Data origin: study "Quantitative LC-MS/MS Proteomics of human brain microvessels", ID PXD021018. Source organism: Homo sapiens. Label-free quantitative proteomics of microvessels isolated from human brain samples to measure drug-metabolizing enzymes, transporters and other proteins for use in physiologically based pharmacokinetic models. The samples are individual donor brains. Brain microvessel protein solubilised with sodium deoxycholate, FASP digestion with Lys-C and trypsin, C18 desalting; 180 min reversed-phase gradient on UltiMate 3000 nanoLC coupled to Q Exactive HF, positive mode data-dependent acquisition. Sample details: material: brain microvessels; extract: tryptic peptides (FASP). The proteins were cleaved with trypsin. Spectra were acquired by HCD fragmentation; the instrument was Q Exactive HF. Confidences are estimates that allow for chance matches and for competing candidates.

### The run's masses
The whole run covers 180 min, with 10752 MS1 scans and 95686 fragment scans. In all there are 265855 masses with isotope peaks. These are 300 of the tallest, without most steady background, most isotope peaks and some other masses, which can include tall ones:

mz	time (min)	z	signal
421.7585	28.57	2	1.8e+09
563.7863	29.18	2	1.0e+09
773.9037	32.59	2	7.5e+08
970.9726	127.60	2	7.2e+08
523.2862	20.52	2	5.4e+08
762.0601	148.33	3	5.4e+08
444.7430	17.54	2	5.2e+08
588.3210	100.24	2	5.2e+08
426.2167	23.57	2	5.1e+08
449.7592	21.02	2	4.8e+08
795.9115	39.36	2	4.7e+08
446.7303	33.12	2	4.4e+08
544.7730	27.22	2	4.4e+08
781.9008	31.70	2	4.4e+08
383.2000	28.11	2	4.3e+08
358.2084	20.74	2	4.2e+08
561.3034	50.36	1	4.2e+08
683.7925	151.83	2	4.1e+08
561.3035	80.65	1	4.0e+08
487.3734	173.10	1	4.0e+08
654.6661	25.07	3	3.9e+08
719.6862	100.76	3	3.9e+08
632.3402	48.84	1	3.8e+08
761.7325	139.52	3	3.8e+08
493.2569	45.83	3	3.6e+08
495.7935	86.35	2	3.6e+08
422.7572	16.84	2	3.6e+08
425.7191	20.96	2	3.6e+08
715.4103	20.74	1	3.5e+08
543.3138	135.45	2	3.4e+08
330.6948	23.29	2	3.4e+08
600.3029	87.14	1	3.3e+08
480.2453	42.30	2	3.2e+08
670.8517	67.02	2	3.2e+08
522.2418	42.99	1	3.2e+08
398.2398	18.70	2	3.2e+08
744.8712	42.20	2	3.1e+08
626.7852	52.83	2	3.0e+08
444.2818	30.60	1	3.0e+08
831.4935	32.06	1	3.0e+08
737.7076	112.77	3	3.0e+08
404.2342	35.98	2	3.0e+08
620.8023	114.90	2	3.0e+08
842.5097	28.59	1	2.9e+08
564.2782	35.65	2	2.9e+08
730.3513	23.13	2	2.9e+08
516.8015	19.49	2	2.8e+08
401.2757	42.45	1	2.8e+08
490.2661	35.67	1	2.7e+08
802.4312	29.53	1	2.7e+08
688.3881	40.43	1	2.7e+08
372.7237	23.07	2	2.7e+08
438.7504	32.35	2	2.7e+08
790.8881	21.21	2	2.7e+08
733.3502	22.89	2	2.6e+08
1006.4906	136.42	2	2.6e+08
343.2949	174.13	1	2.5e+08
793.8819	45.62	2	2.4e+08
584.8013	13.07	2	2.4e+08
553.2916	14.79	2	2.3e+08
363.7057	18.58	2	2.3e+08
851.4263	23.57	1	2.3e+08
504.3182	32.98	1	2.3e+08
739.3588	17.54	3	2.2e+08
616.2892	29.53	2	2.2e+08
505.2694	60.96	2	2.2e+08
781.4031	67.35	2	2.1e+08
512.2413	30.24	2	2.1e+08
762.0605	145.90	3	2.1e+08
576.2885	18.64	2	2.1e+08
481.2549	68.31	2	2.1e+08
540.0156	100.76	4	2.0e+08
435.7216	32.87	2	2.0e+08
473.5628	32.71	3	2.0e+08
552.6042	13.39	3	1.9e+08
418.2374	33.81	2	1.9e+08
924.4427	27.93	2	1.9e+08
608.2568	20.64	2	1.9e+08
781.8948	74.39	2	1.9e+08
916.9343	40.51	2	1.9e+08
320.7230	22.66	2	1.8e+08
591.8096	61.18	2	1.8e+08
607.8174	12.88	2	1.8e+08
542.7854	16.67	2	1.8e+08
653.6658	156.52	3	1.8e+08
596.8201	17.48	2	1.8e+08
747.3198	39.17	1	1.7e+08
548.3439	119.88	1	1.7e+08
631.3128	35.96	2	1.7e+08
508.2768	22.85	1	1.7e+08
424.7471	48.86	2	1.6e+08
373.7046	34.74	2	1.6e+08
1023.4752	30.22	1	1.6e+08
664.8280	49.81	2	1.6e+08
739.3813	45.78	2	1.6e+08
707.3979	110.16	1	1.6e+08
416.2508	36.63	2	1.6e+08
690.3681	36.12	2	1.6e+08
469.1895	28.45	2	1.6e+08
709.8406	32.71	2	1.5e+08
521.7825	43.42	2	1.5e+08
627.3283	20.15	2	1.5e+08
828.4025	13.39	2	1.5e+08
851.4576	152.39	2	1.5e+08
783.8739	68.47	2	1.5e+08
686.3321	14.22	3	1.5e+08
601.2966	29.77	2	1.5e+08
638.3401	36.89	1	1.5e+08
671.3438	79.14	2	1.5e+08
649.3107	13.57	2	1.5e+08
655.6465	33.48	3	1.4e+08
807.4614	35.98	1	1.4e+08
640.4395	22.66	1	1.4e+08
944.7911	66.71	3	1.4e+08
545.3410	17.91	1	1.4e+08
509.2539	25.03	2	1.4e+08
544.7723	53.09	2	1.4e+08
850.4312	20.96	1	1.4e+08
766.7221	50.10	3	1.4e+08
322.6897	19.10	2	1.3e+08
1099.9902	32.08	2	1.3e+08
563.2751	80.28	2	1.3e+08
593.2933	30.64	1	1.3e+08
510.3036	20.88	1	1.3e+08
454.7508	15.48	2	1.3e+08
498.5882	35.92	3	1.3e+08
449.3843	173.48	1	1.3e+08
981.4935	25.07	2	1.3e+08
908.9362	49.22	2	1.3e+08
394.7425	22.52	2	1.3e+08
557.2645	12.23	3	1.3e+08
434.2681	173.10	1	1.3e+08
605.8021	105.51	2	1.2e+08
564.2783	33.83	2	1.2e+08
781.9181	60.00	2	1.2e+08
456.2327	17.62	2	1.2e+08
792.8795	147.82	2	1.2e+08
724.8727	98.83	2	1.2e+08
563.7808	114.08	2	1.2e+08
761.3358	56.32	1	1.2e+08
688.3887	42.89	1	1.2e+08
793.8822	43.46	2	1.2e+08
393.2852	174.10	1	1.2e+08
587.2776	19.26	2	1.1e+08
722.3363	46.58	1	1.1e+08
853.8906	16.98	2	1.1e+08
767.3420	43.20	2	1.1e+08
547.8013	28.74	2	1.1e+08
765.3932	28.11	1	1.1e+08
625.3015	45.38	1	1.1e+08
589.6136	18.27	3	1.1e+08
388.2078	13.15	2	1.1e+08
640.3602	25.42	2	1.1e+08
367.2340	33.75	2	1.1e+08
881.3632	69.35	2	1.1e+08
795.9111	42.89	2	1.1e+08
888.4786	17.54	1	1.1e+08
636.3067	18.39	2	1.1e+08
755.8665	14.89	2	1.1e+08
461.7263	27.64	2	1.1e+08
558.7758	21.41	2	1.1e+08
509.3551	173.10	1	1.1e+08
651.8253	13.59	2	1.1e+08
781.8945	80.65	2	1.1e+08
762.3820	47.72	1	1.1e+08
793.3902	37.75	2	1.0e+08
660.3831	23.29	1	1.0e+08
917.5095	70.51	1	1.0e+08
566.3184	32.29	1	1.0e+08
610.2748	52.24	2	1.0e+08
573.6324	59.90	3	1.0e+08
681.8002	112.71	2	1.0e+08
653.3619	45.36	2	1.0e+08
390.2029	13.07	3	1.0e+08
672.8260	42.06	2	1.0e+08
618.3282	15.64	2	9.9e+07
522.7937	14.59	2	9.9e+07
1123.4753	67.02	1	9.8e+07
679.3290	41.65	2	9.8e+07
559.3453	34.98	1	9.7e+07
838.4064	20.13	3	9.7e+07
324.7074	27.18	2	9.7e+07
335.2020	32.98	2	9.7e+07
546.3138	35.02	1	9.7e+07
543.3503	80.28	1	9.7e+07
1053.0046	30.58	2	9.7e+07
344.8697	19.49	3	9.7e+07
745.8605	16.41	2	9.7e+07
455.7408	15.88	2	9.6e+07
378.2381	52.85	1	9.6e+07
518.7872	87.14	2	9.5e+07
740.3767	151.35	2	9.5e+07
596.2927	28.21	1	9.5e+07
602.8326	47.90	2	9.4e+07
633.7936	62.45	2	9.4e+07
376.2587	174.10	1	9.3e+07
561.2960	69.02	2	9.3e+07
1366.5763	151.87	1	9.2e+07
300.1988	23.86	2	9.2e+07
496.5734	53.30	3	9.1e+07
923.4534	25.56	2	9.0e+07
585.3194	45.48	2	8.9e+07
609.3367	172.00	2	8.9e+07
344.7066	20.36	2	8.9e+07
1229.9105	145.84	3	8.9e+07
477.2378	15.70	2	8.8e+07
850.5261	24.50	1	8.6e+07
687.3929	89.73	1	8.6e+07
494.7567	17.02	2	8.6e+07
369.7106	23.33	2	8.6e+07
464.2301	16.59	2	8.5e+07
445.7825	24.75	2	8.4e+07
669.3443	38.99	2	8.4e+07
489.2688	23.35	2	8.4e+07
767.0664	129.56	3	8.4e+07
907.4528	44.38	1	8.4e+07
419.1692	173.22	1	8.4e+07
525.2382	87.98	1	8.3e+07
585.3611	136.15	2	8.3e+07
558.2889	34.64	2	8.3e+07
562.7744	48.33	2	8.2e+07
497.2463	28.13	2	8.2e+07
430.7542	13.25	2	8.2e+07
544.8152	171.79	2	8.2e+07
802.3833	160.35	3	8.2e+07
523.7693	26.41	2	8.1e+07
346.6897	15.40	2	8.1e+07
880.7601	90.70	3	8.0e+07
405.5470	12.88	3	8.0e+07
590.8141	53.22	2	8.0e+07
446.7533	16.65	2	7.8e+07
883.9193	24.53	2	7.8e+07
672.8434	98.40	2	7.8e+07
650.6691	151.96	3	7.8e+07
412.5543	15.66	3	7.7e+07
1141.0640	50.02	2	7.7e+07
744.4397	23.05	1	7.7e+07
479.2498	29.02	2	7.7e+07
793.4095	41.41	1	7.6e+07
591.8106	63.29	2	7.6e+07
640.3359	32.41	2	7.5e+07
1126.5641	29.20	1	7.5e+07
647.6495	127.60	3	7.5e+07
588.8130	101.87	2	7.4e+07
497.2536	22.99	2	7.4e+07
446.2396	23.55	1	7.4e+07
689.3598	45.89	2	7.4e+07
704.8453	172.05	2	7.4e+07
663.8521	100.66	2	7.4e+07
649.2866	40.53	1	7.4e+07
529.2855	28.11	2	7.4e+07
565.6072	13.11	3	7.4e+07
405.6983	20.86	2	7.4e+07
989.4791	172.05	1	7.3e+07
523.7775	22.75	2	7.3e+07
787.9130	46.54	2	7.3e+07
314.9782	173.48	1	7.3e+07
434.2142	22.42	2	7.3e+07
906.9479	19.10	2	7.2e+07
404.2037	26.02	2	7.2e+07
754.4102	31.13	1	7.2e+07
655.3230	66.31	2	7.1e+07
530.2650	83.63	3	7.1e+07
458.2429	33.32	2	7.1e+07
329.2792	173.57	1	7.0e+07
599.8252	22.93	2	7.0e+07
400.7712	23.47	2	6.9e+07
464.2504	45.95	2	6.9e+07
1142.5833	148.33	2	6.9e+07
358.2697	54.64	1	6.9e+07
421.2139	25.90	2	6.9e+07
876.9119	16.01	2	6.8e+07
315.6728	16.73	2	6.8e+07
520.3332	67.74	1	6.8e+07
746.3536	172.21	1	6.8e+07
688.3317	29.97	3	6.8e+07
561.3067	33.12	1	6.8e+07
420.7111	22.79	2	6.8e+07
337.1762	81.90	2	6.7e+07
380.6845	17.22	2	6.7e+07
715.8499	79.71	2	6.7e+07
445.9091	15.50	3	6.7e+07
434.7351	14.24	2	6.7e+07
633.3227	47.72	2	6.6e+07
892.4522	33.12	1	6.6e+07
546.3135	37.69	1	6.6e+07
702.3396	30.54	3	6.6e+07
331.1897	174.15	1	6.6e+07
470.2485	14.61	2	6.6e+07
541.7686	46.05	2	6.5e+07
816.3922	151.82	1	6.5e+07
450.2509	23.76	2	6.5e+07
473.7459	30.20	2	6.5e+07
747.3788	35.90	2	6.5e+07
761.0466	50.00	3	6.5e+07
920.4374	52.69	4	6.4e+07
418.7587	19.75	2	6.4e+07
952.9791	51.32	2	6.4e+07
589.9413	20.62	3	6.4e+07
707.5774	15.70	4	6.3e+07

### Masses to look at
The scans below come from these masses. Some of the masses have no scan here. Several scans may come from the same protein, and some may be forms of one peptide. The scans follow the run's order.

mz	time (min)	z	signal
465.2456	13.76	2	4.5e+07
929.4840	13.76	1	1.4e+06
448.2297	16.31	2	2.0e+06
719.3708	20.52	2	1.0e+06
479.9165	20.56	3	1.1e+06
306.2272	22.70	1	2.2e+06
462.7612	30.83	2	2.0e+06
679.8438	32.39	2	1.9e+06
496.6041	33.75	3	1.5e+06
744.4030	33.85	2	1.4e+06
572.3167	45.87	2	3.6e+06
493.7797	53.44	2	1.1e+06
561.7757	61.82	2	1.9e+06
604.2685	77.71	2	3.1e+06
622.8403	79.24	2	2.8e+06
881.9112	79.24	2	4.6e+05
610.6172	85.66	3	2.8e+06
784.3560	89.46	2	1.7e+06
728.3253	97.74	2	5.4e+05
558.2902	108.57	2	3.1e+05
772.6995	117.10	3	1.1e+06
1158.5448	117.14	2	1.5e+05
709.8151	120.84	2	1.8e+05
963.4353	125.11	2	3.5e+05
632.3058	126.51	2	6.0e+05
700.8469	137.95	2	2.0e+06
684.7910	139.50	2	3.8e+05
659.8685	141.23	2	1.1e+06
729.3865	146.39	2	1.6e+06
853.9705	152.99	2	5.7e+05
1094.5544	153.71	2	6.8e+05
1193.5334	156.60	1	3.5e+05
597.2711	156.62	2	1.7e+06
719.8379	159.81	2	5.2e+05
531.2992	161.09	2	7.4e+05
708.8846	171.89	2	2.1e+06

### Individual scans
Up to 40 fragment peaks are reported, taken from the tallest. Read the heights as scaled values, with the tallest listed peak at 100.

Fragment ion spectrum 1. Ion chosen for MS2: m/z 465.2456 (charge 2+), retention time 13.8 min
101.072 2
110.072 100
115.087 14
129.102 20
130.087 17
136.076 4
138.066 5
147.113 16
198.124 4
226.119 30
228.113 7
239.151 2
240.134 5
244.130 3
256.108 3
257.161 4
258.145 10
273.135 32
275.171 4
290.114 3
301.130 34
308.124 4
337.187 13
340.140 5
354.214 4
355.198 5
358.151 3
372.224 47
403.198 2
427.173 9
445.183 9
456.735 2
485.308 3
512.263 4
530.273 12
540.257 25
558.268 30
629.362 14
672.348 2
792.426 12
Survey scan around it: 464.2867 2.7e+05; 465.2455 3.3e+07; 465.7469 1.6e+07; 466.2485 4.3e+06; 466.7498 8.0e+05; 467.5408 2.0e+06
Peaks accounted for: 147.113 is y1, 275.171 is y2, 372.224 is y3, 485.308 is y4, 629.362 is y6, 792.426 is y7, 301.130 is b2, 358.151 is b3, 445.183 is b4, 558.268 is b5, 129.102 is y1-H2O, 130.087 is y1-NH3, 257.161 is y2-H2O, 258.145 is y2-NH3, 354.214 is y3-H2O, 355.198 is y3-NH3, 340.140 is b3-H2O, 427.173 is b4-H2O, 540.257 is b5-H2O, 273.135 is a2, 530.273 is a5, 456.735 is parent-NH3++, 198.124 is internal PQ-CO, 226.119 is internal PQ, 290.114 is internal YGS-H2O, 308.124 is internal YGS, 101.072 is imm(Q), 110.072 is imm(H), 136.076 is imm(Y)
Peptide: HYGSLPQK 99%

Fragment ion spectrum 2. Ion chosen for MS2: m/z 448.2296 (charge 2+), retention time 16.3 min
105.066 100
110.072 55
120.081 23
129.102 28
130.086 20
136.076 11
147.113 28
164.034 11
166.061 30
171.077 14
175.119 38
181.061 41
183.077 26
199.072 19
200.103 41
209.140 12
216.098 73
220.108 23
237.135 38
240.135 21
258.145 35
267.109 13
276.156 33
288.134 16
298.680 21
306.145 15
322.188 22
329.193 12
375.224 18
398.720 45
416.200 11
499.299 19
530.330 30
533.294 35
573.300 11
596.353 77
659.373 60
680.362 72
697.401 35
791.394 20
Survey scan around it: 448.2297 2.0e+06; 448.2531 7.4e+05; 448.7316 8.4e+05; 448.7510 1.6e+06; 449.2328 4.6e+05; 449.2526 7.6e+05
Peaks accounted for: 147.113 is y1, 276.156 is y2, 375.224 is y3, 533.294 is y5, 680.362 is y6, 216.098 is b2, 129.102 is y1-H2O, 130.086 is y1-NH3, 258.145 is y2-H2O, 791.394 is y7-NH3, 199.072 is b2-NH3, 288.134 is internal FGT-H2O, 306.145 is internal FGT, 120.081 is imm(F)
Peptide: SQFGTVEK 99%

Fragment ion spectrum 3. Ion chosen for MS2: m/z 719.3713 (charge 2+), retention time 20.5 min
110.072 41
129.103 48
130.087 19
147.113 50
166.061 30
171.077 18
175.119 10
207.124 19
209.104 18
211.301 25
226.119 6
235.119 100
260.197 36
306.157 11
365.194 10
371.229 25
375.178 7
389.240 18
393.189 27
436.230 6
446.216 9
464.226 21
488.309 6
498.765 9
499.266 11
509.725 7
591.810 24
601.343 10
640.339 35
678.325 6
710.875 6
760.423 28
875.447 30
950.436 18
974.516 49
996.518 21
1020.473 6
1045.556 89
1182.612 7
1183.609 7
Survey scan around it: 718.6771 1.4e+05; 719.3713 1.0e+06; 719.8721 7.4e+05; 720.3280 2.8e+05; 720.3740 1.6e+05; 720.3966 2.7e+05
Peaks accounted for: 147.113 is y1, 260.197 is y2, 389.240 is y3, 488.309 is y4, 760.423 is y7, 875.447 is y8, 974.516 is y9, 1045.556 is y10, 1182.612 is y11, 591.810 is y11++, 640.339 is y12++, 393.189 is b4, 464.226 is b5, 678.325 is b7, 950.436 is b10, 129.103 is y1-H2O, 130.087 is y1-NH3, 371.229 is y3-H2O, 375.178 is b4-H2O, 446.216 is b5-H2O, 365.194 is a4, 436.230 is a5, 207.124 is internal PH-CO, 209.104 is internal HA, 235.119 is internal PH, 306.157 is internal PHA, 110.072 is imm(H), 1183.609 is y11 13C
Peptide: ASPHAVDGNTVELK 99%

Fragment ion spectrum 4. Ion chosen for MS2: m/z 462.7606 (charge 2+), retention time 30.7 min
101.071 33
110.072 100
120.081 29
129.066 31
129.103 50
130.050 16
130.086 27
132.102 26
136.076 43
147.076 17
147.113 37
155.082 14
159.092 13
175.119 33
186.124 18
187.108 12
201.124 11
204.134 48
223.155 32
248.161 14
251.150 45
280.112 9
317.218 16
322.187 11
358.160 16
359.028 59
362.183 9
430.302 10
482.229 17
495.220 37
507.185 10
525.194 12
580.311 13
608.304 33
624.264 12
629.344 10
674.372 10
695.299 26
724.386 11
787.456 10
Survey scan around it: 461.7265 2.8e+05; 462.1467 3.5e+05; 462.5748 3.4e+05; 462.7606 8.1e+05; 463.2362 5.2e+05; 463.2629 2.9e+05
Peaks accounted for: 147.113 is y1, 204.134 is y2, 317.218 is y3, 430.302 is y4, 674.372 is y6, 787.456 is y7, 251.150 is b2, 495.220 is b4, 608.304 is b5, 129.103 is y1-H2O, 130.086 is y1-NH3, 186.124 is y2-H2O, 187.108 is y2-NH3, 362.183 is b3-H2O, 223.155 is a2, 580.311 is a5, 358.160 is internal LED, 110.072 is imm(H)
Peptide: HLEDILGK 99%

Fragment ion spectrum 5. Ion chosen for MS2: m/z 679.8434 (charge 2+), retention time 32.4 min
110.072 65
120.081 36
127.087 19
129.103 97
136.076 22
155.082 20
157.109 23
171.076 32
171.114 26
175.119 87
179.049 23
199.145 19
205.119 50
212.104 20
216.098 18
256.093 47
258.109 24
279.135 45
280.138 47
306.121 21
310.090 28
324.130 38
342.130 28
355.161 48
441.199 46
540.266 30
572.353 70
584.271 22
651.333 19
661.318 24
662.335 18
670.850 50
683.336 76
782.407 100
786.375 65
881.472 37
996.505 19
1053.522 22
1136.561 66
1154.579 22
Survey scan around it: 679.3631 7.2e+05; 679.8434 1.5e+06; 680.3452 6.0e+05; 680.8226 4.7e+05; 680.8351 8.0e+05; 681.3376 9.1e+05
Peaks accounted for: 205.119 is y2, 651.333 is y13++, 584.271 is b6, 683.336 is b7, 782.407 is b8, 881.472 is b9, 996.505 is b10, 1053.522 is b11, 1154.579 is b12, 1136.561 is b12-H2O, 342.130 is internal PDE, 441.199 is internal PDEV, 540.266 is internal PDEVV
Peptide: GGKPDEVVVDGTVS 99%

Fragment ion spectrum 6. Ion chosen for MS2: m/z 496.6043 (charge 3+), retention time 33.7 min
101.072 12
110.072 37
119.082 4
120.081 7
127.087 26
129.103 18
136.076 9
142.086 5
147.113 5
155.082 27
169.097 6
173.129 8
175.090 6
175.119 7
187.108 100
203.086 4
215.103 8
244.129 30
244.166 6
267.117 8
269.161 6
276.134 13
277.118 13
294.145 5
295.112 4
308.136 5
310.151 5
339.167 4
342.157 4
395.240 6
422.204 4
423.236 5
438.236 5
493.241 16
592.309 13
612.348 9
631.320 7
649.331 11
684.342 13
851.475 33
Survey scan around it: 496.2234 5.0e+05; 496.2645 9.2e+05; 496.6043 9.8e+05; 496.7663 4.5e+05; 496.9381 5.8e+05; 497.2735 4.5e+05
Peaks accounted for: 175.119 is y1, 612.348 is y6, 851.475 is y9, 215.103 is b2, 187.108 is a2, 310.151 is internal TAH, 423.236 is internal LTAH, 438.236 is internal PGPVS, 110.072 is imm(H)
Peptide: DVLTAHPAAPGPVSR 90%

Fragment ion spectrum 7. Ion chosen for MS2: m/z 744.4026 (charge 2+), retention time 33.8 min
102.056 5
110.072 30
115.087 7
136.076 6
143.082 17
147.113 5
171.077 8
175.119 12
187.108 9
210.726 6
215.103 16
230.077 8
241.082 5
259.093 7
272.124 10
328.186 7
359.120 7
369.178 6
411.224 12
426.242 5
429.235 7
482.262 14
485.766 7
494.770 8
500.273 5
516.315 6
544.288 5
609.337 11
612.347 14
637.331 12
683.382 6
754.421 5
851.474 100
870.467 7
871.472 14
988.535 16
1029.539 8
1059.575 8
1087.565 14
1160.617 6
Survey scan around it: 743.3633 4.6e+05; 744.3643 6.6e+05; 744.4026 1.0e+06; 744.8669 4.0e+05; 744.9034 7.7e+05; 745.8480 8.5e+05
The same neutral mass as scan 6, in a different charge state and at about the same time. The peaks in common include that scan's b2, y1, y6 and y9.
Peaks accounted for: 175.119 is y1, 612.347 is y6, 683.382 is y7, 754.421 is y8, 851.474 is y9, 426.242 is y9++, 988.535 is y10, 494.770 is y10++, 1059.575 is y11, 1160.617 is y12, 215.103 is b2, 328.186 is b3, 429.235 is b4, 500.273 is b5, 637.331 is b6, 485.766 is y10-H2O++, 411.224 is b4-H2O, 482.262 is b5-H2O, 187.108 is a2, 609.337 is a6, 115.087 is internal AA-CO, 143.082 is internal AA, 110.072 is imm(H)
Peptide: DVLTAHPAAPGPVSR 99%

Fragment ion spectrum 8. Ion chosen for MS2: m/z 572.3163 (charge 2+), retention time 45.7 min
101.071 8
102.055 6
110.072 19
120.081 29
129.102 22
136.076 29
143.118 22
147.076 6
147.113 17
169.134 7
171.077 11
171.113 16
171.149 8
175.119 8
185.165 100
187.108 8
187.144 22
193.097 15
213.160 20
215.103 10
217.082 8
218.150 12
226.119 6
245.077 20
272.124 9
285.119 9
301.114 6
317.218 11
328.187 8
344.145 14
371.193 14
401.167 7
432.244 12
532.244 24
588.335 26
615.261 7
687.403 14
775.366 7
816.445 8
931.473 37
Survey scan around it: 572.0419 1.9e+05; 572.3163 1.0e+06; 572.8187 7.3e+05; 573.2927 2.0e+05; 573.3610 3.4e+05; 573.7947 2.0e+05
Peaks accounted for: 147.113 is y1, 218.150 is y2, 317.218 is y3, 432.244 is y4, 588.335 is y6, 687.403 is y7, 816.445 is y8, 931.473 is y9, 213.160 is b2, 328.187 is b3, 129.102 is y1-H2O, 185.165 is a2, 143.118 is internal VA-CO, 171.113 is internal VA, 187.108 is internal VD-CO, 215.103 is internal VD, 217.082 is internal DE-CO, 245.077 is internal DE, 272.124 is internal GVD, 344.145 is internal VDE, 371.193 is internal VGVD, 401.167 is internal DEVG, 102.055 is imm(E)
Peptide: LVDEVGVDVAK 99%

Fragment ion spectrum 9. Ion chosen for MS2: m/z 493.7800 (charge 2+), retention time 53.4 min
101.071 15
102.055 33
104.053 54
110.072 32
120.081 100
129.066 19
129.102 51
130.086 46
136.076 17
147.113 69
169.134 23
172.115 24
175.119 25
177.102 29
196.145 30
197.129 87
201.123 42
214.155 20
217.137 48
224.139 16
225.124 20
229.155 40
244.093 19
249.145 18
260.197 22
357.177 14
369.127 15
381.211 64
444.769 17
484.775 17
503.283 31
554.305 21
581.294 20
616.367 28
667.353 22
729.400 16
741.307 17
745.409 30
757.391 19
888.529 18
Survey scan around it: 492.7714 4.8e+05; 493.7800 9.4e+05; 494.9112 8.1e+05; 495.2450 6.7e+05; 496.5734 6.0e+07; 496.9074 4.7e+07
Peaks accounted for: 147.113 is y1, 260.197 is y2, 503.283 is y4, 616.367 is y5, 745.409 is y6, 129.102 is y1-H2O, 130.086 is y1-NH3, 224.139 is b2-H2O, 225.124 is b2-NH3, 581.294 is b5-H2O, 101.071 is a1, 214.155 is a2, 484.775 is parent-H2O++, 357.177 is internal LDQ, 102.055 is imm(E)
Peptide: QLELDQLK 98%

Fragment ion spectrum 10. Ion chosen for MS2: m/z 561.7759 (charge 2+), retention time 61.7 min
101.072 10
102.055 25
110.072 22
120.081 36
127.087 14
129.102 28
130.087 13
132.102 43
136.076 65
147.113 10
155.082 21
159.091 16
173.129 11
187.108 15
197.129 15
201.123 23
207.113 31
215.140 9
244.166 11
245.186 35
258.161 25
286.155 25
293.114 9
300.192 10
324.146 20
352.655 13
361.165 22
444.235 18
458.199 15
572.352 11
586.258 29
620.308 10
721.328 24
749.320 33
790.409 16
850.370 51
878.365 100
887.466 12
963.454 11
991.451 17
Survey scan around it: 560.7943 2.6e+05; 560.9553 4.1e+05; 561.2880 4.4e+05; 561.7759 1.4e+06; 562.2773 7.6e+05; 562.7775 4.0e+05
Peaks accounted for: 132.102 is y1, 245.186 is y2, 458.199 is b4, 586.258 is b5, 749.320 is b6, 878.365 is b7, 991.451 is b8, 721.328 is a6, 850.370 is a7, 963.454 is a8, 101.072 is imm(Q), 102.055 is imm(E), 136.076 is imm(Y)
Peptide: ADRDQYELL 99%

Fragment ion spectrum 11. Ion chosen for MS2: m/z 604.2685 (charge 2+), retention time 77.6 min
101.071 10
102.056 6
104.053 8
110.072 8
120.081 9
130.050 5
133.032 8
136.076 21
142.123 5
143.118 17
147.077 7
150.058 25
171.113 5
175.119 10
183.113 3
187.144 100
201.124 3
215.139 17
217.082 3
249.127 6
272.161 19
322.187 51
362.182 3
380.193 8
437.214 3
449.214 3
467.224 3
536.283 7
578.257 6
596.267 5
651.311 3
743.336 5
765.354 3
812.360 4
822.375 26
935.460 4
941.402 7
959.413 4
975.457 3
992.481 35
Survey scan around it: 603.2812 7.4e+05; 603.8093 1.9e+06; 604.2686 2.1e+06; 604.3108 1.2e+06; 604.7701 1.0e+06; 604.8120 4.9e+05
Peaks accounted for: 150.058 is y1, 249.127 is y2, 380.193 is b3, 467.224 is b4, 596.267 is b5, 743.336 is b6, 959.413 is b8, 362.182 is b3-H2O, 449.214 is b4-H2O, 578.257 is b5-H2O, 812.360 is b7-H2O, 941.402 is b8-H2O, 102.056 is a1, 215.139 is a2, 104.053 is imm(M), 110.072 is imm(H), 120.081 is imm(F)
Peptide: ELHSEFSEVM 99%

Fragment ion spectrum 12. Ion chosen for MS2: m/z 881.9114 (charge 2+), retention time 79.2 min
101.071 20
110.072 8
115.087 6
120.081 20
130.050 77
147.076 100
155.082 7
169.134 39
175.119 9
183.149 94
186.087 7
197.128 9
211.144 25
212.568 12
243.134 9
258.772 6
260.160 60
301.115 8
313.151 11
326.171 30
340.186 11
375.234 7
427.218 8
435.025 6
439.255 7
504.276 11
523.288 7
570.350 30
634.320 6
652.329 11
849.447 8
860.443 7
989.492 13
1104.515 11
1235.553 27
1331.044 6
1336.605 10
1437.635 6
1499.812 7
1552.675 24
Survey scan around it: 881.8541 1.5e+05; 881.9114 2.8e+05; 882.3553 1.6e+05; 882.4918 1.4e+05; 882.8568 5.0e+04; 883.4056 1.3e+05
Peaks accounted for: 175.119 is y1, 375.234 is y3, 504.276 is y4, 860.443 is y7, 989.492 is y8, 1104.515 is y9, 1235.553 is y10, 1336.605 is y11, 1552.675 is y13, 211.144 is b2, 326.171 is b3, 427.218 is b4, 183.149 is a2, 101.071 is imm(Q)
Peptide: PIDTTMDEEQVELSR 99%

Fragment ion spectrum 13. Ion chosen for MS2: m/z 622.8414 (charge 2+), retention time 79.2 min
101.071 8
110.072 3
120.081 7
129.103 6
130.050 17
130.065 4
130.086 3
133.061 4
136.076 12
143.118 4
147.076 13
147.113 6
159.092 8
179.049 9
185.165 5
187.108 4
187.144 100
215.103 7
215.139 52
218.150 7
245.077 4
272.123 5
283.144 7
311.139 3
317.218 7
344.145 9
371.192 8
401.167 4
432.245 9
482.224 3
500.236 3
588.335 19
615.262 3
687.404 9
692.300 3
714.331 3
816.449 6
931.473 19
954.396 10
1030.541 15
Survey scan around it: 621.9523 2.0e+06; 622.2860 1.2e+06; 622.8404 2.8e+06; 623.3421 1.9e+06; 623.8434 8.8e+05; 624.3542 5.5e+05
Against scan 8, the neutral mass is about 101.05 Da heavier. The peaks in common include that scan's y1, y2, y3, y4, y6, y7, y8 and y9.
Peaks accounted for: 147.113 is y1, 218.150 is y2, 317.218 is y3, 432.245 is y4, 588.335 is y6, 687.404 is y7, 816.449 is y8, 931.473 is y9, 1030.541 is y10, 215.139 is b2, 129.103 is y1-H2O, 130.086 is y1-NH3, 187.144 is a2, 187.108 is internal VD-CO, 215.103 is internal VD, 245.077 is internal DE, 272.123 is internal GVD, 344.145 is internal VDE, 371.192 is internal VGVD, 401.167 is internal DEVG
Peptide: TLVDEVGVDVAK 99%

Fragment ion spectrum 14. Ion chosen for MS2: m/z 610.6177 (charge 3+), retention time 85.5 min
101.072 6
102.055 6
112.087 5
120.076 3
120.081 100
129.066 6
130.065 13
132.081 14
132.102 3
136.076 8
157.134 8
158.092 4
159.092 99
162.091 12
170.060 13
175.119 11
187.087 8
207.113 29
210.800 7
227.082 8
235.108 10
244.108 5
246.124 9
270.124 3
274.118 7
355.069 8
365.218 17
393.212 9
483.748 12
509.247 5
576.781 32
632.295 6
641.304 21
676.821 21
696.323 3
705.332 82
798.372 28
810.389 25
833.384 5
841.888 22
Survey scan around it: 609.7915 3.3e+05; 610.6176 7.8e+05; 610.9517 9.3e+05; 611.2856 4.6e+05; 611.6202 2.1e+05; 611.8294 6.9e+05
Peaks accounted for: 175.119 is y1, 509.247 is y5, 810.389 is y8, 483.748 is y9++, 576.781 is y11++, 641.304 is y12++, 676.821 is y13++, 705.332 is y14++, 798.372 is y15++, 841.888 is y16++, 235.108 is b2, 158.092 is y1-NH3, 632.295 is y12-H2O++, 207.113 is a2, 101.072 is internal GA-CO, 129.066 is internal GA, 244.108 is internal WG, 246.124 is internal SW-CO, 274.118 is internal SW, 102.055 is imm(E), 112.087 is imm(R-NH3), 120.081 is imm(F), 136.076 is imm(Y), 159.092 is imm(W)
Peptide: FSWGAEGQ[+0.9840]RPGFGYGGR 98%

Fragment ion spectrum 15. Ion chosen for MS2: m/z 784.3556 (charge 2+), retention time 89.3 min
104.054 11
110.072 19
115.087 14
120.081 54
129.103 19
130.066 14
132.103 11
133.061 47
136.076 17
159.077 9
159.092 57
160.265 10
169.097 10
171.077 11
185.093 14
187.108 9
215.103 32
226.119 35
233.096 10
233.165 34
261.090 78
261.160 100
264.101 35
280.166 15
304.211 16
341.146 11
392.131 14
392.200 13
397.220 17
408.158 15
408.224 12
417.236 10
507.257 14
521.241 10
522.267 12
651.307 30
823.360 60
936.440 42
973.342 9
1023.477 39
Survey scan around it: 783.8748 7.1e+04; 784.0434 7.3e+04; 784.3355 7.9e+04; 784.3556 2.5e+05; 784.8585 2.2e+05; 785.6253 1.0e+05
Peaks accounted for: 261.160 is y2, 408.224 is y3, 522.267 is y4, 651.307 is y5, 823.360 is y7, 936.440 is y8, 1023.477 is y9, 215.103 is b2, 129.103 is y1-H2O, 341.146 is b4-H2O, 187.108 is a2, 120.081 is imm(F), 159.092 is imm(W)
Peptide: VDGSWSIGDENFNK 99%

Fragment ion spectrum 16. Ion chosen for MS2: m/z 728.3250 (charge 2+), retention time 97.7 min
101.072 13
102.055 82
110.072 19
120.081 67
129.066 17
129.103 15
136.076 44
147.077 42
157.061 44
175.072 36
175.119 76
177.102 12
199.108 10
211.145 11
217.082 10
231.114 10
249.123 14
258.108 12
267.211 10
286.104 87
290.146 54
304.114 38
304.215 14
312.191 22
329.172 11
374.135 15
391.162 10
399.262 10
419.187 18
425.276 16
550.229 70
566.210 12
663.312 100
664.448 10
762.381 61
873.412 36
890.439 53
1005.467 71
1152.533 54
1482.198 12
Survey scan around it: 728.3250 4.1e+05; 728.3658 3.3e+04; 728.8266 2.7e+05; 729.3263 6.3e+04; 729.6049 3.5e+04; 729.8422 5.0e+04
Peaks accounted for: 175.119 is y1, 290.146 is y2, 419.187 is y3, 550.229 is y4, 663.312 is y5, 762.381 is y6, 890.439 is y7, 1005.467 is y8, 1152.533 is y9, 175.072 is b2, 304.114 is b3, 566.210 is b5, 873.412 is y7-NH3, 157.061 is b2-H2O, 286.104 is b3-H2O, 147.077 is a2, 217.082 is internal SE, 391.162 is internal FDQ, 101.072 is imm(Q), 102.055 is imm(E), 120.081 is imm(F)
Peptide: SSEFDQVLMEDR 99%

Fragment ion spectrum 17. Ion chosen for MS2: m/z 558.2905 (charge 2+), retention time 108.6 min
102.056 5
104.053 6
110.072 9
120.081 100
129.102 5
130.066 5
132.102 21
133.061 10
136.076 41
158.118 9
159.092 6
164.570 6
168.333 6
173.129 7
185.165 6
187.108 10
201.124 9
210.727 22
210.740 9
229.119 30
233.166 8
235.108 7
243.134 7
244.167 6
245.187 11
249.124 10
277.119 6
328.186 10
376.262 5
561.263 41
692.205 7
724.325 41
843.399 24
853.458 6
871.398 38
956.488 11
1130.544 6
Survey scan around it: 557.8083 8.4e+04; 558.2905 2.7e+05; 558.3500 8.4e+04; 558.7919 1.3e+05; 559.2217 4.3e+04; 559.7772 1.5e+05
Peaks accounted for: 132.102 is y1, 245.187 is y2, 561.263 is b5, 724.325 is b6, 871.398 is b7, 843.399 is a7, 120.081 is imm(F), 136.076 is imm(Y)
Peptide: RTTSDYFLL 98%

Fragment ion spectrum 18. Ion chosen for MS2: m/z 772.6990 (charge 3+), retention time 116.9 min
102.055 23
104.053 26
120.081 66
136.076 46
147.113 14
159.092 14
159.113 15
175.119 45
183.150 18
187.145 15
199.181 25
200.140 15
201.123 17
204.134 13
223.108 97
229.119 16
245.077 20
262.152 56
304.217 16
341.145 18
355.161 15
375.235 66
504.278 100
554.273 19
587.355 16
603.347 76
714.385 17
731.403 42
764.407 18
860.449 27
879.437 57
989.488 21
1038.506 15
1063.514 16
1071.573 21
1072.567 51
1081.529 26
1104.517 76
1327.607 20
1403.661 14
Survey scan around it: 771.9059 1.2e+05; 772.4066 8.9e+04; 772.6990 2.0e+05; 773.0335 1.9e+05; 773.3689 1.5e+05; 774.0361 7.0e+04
Compared with scan 12, the neutral mass is about 553.27 Da heavier. The peaks in common include that scan's y1, y3, y4, y7, y8 and y9. Shifted by that mass: that scan's b2 to 764.407 (b6 here), b3 to 879.437 (b7 here).
Peaks accounted for: 175.119 is y1, 262.152 is y2, 375.235 is y3, 504.278 is y4, 603.347 is y5, 731.403 is y6, 860.449 is y7, 989.488 is y8, 1104.517 is y9, 554.273 is b4, 764.407 is b6, 879.437 is b7, 1081.529 is b9, 1327.607 is b11, 714.385 is y6-NH3, 1063.514 is b9-H2O, 223.108 is a2, 201.123 is internal LS, 229.119 is internal ID, 245.077 is internal DE, 102.055 is imm(E), 104.053 is imm(M), 120.081 is imm(F), 136.076 is imm(Y)
Peptide: SYFRPIDTTMDEEQVELSR 99%

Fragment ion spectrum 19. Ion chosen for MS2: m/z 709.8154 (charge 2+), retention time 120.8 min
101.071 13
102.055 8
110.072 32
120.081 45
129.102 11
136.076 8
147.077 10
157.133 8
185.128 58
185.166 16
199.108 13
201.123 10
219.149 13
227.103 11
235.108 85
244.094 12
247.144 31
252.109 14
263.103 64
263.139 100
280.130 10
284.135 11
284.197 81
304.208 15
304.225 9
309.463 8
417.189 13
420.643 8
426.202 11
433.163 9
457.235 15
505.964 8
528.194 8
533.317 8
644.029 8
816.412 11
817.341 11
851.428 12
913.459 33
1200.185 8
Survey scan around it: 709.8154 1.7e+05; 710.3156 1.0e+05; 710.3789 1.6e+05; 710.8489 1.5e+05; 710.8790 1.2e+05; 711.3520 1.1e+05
Peaks accounted for: 280.130 is y2, 417.189 is y3, 817.341 is y7, 263.103 is b2, 235.108 is a2, 528.194 is internal PEGED, 102.055 is imm(E), 110.072 is imm(H), 120.081 is imm(F)
Peptide: DFLPEGEDVHNF 65% / another sequence or form 35%

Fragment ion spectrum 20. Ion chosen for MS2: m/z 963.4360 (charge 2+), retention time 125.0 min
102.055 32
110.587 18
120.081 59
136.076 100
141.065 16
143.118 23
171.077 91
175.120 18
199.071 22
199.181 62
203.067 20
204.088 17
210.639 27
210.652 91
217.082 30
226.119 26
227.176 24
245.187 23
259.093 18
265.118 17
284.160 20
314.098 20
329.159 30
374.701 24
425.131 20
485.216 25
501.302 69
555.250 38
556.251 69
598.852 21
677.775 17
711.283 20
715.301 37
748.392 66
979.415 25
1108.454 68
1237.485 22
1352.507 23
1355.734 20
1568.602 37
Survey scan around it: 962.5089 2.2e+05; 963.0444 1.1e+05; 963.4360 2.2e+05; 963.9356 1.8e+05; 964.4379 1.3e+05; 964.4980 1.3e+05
Peaks accounted for: 245.187 is y2, 329.159 is b3, 715.301 is b7, 979.415 is b9, 1108.454 is b10, 1237.485 is b11, 1568.602 is b14, 227.176 is y2-H2O, 711.283 is b13-H2O++, 102.055 is imm(E), 136.076 is imm(Y)
Peptide: GRDPSSDTYEEDSELLL 99%

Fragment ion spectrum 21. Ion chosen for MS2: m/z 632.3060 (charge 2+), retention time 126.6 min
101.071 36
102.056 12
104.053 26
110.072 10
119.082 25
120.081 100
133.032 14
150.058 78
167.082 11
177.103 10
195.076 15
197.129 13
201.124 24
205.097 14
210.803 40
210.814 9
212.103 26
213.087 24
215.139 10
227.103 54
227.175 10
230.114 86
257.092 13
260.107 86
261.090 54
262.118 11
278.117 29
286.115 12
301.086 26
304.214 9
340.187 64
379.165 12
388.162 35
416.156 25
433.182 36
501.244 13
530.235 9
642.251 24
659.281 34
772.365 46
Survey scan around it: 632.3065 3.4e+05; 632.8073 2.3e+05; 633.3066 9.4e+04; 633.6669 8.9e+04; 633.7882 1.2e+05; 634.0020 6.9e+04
Peaks accounted for: 150.058 is y1, 278.117 is y2, 379.165 is y3, 205.097 is b2, 262.118 is b3, 433.182 is b5, 530.235 is b6, 659.281 is b7, 772.365 is b8, 260.107 is y2-H2O, 261.090 is y2-NH3, 416.156 is b5-NH3, 642.251 is b7-NH3, 177.103 is a2, 197.129 is internal LT-H2O, 212.103 is internal NP, 215.139 is internal LT, 227.103 is internal PE, 227.175 is internal LL, 230.114 is internal TQ, 286.115 is internal GGGN, 340.187 is internal PEL, 101.071 is imm(Q), 102.056 is imm(E), 104.053 is imm(M), 120.081 is imm(F)
Peptide: FGGGNPELLTQM 99%

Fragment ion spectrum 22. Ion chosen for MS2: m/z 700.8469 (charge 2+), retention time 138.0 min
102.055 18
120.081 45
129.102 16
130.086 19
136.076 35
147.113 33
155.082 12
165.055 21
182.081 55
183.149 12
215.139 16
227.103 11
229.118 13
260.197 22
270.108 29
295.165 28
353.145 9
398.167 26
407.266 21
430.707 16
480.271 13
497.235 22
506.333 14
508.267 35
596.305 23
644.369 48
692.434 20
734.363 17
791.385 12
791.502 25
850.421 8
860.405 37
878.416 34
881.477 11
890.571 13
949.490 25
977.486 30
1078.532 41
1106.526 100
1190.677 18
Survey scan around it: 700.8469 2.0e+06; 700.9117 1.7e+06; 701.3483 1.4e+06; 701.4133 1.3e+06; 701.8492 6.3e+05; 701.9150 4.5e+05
Peaks accounted for: 182.081 is y1, 295.165 is y2, 508.267 is b4, 734.363 is b6, 791.385 is b7, 878.416 is b8, 977.486 is b9, 1106.526 is b10, 860.405 is b8-H2O, 430.707 is b8-H2O++, 480.271 is a4, 850.421 is a8, 949.490 is a9, 1078.532 is a10, 227.103 is internal PE, 229.118 is internal VE, 102.055 is imm(E), 120.081 is imm(F), 136.076 is imm(Y)
Peptide: RFGFPEGSVELY 99%

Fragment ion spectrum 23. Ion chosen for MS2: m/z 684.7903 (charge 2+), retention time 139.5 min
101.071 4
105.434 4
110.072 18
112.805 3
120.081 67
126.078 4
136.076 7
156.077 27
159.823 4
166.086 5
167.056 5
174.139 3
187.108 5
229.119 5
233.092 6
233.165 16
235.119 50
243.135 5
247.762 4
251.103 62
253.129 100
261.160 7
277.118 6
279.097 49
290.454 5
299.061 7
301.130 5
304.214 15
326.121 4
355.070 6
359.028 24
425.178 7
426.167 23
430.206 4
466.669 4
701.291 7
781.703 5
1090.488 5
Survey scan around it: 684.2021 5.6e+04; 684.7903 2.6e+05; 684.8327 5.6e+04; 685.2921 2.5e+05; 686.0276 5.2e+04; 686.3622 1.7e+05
Peaks accounted for: 156.077 is y1, 253.129 is y2, 425.178 is y4, 701.291 is y6, 1090.488 is y9, 279.097 is b2, 426.167 is b3, 235.119 is y2-H2O, 251.103 is a2, 233.165 is internal FL-CO, 243.135 is internal LE, 261.160 is internal FL, 277.118 is internal EF, 110.072 is imm(H), 120.081 is imm(F), 136.076 is imm(Y)
Peptide: DYFLEFEGDPH 99%

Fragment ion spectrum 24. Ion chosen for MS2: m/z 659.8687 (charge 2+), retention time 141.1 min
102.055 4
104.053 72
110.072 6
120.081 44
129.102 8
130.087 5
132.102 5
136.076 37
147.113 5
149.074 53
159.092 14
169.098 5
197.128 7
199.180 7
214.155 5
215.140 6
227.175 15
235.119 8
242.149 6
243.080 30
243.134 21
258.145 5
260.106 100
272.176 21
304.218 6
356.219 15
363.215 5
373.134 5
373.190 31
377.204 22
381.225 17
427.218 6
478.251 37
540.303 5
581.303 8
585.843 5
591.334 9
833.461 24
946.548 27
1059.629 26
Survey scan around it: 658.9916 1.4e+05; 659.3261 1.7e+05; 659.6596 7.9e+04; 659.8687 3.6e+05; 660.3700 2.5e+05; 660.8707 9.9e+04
Peaks accounted for: 147.113 is y1, 377.204 is y3, 478.251 is y4, 591.334 is y5, 833.461 is y7, 946.548 is y8, 1059.629 is y9, 260.106 is b2, 373.190 is b3, 129.102 is y1-H2O, 130.087 is y1-NH3, 258.145 is y2-H2O, 243.080 is b2-NH3, 197.128 is internal IT-H2O, 199.180 is internal LL-CO, 214.155 is internal QL-CO, 215.140 is internal IT, 227.175 is internal LL, 242.149 is internal QL, 243.134 is internal LE, 356.219 is internal LLE, 102.055 is imm(E), 104.053 is imm(M)
Peptide: MQLLEIITTEK 99%

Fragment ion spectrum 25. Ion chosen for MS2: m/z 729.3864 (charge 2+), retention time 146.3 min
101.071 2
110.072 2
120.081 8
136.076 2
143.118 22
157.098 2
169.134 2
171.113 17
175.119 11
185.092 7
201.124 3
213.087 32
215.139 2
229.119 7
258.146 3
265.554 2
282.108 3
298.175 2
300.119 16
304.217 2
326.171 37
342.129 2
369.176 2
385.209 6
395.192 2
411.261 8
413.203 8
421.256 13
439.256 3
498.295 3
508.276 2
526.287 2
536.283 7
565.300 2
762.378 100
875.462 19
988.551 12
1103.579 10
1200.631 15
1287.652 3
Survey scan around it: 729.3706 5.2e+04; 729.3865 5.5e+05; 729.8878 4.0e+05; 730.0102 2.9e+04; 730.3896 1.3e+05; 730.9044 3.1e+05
Peaks accounted for: 175.119 is y1, 421.256 is y3, 536.283 is y4, 762.378 is y6, 875.462 is y7, 988.551 is y8, 1103.579 is y9, 1200.631 is y10, 1287.652 is y11, 171.113 is b2, 258.146 is b3, 565.300 is b6-H2O, 143.118 is a2, 157.098 is internal SP-CO, 185.092 is internal SP, 201.124 is internal IS, 213.087 is internal PD, 229.119 is internal DL, 282.108 is internal SPD-H2O, 298.175 is internal ISP, 300.119 is internal SPD, 326.171 is internal PDL, 342.129 is internal PED, 413.203 is internal ISPD, 439.256 is internal PDLL, 120.081 is imm(F)
Peptide: GISPDLLPEDFVR 99%

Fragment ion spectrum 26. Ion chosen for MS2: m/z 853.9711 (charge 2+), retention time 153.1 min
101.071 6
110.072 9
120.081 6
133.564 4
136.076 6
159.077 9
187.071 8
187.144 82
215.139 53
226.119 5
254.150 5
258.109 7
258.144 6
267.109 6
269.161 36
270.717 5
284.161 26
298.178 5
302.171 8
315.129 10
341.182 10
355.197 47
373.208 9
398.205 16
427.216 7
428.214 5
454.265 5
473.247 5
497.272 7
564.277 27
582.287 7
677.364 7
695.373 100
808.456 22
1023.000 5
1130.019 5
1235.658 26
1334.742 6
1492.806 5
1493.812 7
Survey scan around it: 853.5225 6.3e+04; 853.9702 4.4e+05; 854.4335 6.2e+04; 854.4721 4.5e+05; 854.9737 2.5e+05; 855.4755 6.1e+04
Peaks accounted for: 269.161 is y2, 398.205 is y3, 497.272 is y4, 695.373 is y6, 808.456 is y7, 1235.658 is y11, 1334.742 is y12, 1492.806 is y14, 215.139 is b2, 302.171 is b3, 373.208 is b4, 677.364 is y6-H2O, 284.161 is b3-H2O, 355.197 is b4-H2O, 454.265 is b5-H2O, 187.144 is a2, 159.077 is internal SA, 187.071 is internal GE, 258.109 is internal EQ, 258.144 is internal SAV, 267.109 is internal EH, 298.178 is internal PTV, 315.129 is internal GEQ, 427.216 is internal PTVE, 428.214 is internal GEQL, 564.277 is internal PTVEH, 101.071 is imm(Q), 110.072 is imm(H), 1493.812 is y14 13C
Peptide: TISAVGEQLLPTVEHL 99%

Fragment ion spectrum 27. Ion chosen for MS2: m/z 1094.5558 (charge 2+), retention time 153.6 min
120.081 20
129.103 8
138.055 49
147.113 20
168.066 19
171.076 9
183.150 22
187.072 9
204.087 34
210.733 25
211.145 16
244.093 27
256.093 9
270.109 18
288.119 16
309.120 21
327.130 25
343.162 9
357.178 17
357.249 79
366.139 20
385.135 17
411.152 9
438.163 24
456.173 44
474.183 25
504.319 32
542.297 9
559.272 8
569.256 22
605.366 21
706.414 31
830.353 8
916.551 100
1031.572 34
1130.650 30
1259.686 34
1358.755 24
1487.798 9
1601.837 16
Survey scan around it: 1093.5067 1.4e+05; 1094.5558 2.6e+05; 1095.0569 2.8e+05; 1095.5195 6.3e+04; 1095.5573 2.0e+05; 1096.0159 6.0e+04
Peaks accounted for: 147.113 is y1, 357.249 is y3, 504.319 is y4, 605.366 is y5, 706.414 is y6, 916.551 is y8, 1031.572 is y9, 1130.650 is y10, 1259.686 is y11, 1358.755 is y12, 1487.798 is y13, 1601.837 is y14, 187.072 is b2, 244.093 is b3, 474.183 is b5, 830.353 is b8, 129.103 is y1-H2O, 327.130 is b4-H2O, 456.173 is b5-H2O, 569.256 is b6-H2O, 183.150 is internal PI-CO, 211.145 is internal PI, 270.109 is internal GTE-H2O, 288.119 is internal GTE, 343.162 is internal NEV, 357.178 is internal EIN, 120.081 is imm(F)
Peptide: ADGTEINEVEVDPITTFPLK 99%

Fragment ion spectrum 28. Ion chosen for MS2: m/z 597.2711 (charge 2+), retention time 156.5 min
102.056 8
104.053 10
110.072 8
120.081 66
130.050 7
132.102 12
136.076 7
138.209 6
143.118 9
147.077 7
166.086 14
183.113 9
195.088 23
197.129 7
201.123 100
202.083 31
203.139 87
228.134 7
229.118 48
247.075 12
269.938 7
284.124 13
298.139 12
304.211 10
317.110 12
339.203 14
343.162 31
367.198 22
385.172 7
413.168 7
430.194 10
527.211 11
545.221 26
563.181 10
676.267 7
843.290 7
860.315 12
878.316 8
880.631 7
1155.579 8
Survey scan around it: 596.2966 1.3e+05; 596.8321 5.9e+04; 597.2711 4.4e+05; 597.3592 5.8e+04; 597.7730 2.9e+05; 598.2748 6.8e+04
Peaks accounted for: 203.139 is y2, 229.118 is b2, 343.162 is b3, 430.194 is b4, 545.221 is b5, 676.267 is b6, 878.316 is b8, 413.168 is b4-NH3, 527.211 is b5-H2O, 860.315 is b8-H2O, 201.123 is a2, 202.083 is internal NS, 228.134 is internal LN, 247.075 is internal DM, 317.110 is internal NSD, 104.053 is imm(M)
Peptide: DLNSDMDSILA 99%

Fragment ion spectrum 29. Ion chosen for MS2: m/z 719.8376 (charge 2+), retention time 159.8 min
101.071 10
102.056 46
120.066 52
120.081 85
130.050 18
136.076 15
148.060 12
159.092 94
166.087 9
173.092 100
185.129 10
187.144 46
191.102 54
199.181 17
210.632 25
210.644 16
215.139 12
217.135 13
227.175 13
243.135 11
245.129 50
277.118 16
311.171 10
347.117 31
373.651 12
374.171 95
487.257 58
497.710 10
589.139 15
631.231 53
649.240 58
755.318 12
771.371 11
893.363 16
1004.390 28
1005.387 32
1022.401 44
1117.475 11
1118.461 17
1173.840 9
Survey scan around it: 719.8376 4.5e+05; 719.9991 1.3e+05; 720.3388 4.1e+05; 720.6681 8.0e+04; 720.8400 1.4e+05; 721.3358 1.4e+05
Peaks accounted for: 120.066 is y1, 191.102 is y2, 347.117 is b2, 649.240 is b5, 893.363 is b7, 1022.401 is b8, 102.056 is y1-H2O, 173.092 is y2-H2O, 631.231 is b5-H2O, 1004.390 is b8-H2O, 1005.387 is b8-NH3, 1117.475 is b9-H2O, 1118.461 is b9-NH3, 185.129 is internal IA, 199.181 is internal LI-CO, 215.139 is internal EL-CO, 217.135 is internal PF-CO, 227.175 is internal LI, 243.135 is internal EL, 245.129 is internal PF, 277.118 is internal FE, 374.171 is internal PFE, 487.257 is internal PFEL, 120.081 is imm(F), 159.092 is imm(W)
Peptide: WC[+57.0215]SNTPFELIAT 99%

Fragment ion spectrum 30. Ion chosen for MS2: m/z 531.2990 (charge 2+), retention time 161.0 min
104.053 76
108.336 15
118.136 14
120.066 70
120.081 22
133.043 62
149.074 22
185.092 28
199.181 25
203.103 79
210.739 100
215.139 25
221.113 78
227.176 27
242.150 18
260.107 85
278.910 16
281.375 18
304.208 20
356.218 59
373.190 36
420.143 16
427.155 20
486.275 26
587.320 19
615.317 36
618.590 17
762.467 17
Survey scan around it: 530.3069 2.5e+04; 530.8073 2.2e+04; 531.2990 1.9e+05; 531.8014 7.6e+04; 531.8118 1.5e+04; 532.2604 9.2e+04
Against scan 24, the neutral mass is about 257.14 Da lighter. Recurring here: that scan's b2 and b3. Moved by the same mass: scan 24's y3 to 120.066 (y1 here), y4 to 221.113 (y2 here).
Peaks accounted for: 120.066 is y1, 221.113 is y2, 260.107 is b2, 373.190 is b3, 486.275 is b4, 615.317 is b5, 203.103 is y2-H2O, 587.320 is a5, 199.181 is internal LL-CO, 215.139 is internal IT, 227.176 is internal LL, 242.150 is internal QL, 356.218 is internal LLE, 104.053 is imm(M)
Peptide: MQLLEIITT 99%

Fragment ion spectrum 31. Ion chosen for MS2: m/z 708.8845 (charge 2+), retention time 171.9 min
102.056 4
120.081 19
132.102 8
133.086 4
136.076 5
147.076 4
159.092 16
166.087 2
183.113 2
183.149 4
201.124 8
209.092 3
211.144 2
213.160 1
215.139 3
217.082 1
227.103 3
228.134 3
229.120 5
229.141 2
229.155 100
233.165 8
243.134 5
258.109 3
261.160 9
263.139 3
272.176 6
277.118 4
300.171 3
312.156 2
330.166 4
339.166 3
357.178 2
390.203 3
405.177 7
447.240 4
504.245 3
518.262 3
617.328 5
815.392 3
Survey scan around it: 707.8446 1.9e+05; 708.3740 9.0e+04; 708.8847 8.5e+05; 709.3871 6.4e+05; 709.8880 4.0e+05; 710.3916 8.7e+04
Peaks accounted for: 132.102 is y1, 229.155 is y2, 261.160 is b2, 390.203 is b3, 518.262 is b4, 617.328 is b5, 211.144 is y2-H2O, 233.165 is a2, 183.113 is internal LS-H2O, 201.124 is internal LS, 209.092 is internal EP-H2O, 213.160 is internal VL, 215.139 is internal EL-CO, 217.082 is internal SE, 227.103 is internal EP, 228.134 is internal QV, 243.134 is internal EL, 258.109 is internal EQ, 277.118 is internal FE, 312.156 is internal LSE-H2O, 330.166 is internal LSE, 339.166 is internal EQV-H2O, 357.178 is internal EQV, 405.177 is internal FEQ, 504.245 is internal FEQV, 102.056 is imm(E), 120.081 is imm(F)
Peptide: IFEQVLSELEPL 99%

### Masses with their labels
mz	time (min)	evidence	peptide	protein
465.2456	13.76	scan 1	HYGSLPQK	MBP
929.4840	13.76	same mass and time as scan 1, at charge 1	HYGSLPQK	MBP
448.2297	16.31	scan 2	SQFGTVEK	HNRNPA0
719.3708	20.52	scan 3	ASPHAVDGNTVELK	HNRNPA0
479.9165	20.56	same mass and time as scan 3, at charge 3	ASPHAVDGNTVELK	HNRNPA0
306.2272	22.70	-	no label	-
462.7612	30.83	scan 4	HLEDILGK	SUN1
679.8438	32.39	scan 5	GGKPDEVVVDGTVS	COL14A1
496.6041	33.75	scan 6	DVLTAHPAAPGPVSR	SUN1
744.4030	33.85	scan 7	DVLTAHPAAPGPVSR	SUN1
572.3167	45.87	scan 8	LVDEVGVDVAK	HADHA
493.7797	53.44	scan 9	QLELDQLK	SUN1 (or a close relative)
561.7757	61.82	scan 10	ADRDQYELL	TF
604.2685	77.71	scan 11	ELHSEFSEVM	HADHA
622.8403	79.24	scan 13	TLVDEVGVDVAK	HADHA
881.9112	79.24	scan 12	PIDTTMDEEQVELSR	TESC
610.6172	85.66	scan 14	FSWGAEGQ[+0.9840]RPGFGYGGR	MBP
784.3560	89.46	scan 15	VDGSWSIGDENFNK	COL14A1
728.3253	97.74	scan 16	SSEFDQVLMEDR	GNA13
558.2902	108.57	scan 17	RTTSDYFLL	SAE1
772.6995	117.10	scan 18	SYFRPIDTTMDEEQVELSR	TESC
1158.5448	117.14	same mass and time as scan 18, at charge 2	SYFRPIDTTMDEEQVELSR	TESC
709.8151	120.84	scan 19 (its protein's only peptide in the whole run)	DFLPEGEDVHNF (uncertain)	EIF4G3, if the peptide is right (rests on one peptide)
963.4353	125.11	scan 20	GRDPSSDTYEEDSELLL	SAE1
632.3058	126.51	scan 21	FGGGNPELLTQM	HADHA
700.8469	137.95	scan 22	RFGFPEGSVELY	RPS3
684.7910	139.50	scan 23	DYFLEFEGDPH	GNA13
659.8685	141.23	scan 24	MQLLEIITTEK	HADHA
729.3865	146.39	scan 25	GISPDLLPEDFVR	SAE1
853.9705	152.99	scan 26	TISAVGEQLLPTVEHL	SUN1
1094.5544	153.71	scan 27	ADGTEINEVEVDPITTFPLK	COL14A1
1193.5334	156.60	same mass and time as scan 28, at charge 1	DLNSDMDSILA	HADHA
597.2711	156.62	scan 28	DLNSDMDSILA	HADHA
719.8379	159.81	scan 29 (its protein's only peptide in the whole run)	WC[+57.0215]SNTPFELIAT	MTURN (rests on one peptide)
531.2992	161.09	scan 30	MQLLEIITT	HADHA
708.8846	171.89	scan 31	IFEQVLSELEPL	EXOC1

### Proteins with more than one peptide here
- Scans 1 and 14: 2 peptides of Myelin basic protein (MBP, P02686). These scans cover residues 202-209 and 248-264 of its 304 residues.
- Scans 2 and 3: 2 peptides of Heterogeneous nuclear ribonucleoprotein A0 (HNRNPA0, Q13151). These scans cover residues 67-80 and 119-126 of its 305 residues.
- Scans 4, 6, 7, 9 and 26: 4 peptides of SUN domain-containing protein 1 (SUN1, O94901). These scans cover residues 196-210, 437-444 and 463-486 of its 785 residues. 1 of the peptides could also come from a close relative.
- Scans 5, 15 and 27: 3 peptides of Collagen alpha-1(XIV) chain (COL14A1, Q05707). These scans cover residues 392-405, 572-591 and 1037-1050 of its 1796 residues.
- Scans 8, 11, 13, 21, 24, 28 and 30: 7 peptides of Trifunctional enzyme subunit alpha, mitochondrial (HADHA, P40939). These scans cover residues 67-76, 506-516, 586-597, 611-622 and 647-657 of its 763 residues.
- Scans 12 and 18: 2 peptides of Calcineurin B homologous protein 3 (TESC, Q96BS2). These scans cover residues 93-111 of its 214 residues.
- Scans 16 and 23: 2 peptides of Guanine nucleotide-binding protein subunit alpha-13 (GNA13, Q14344). These scans cover residues 249-260 and 307-317 of its 377 residues.
- Scans 17, 20 and 25: 3 peptides of SUMO-activating enzyme subunit 1 (SAE1, Q9UBE0). These scans cover residues 235-243, 254-270 and 281-293 of its 346 residues.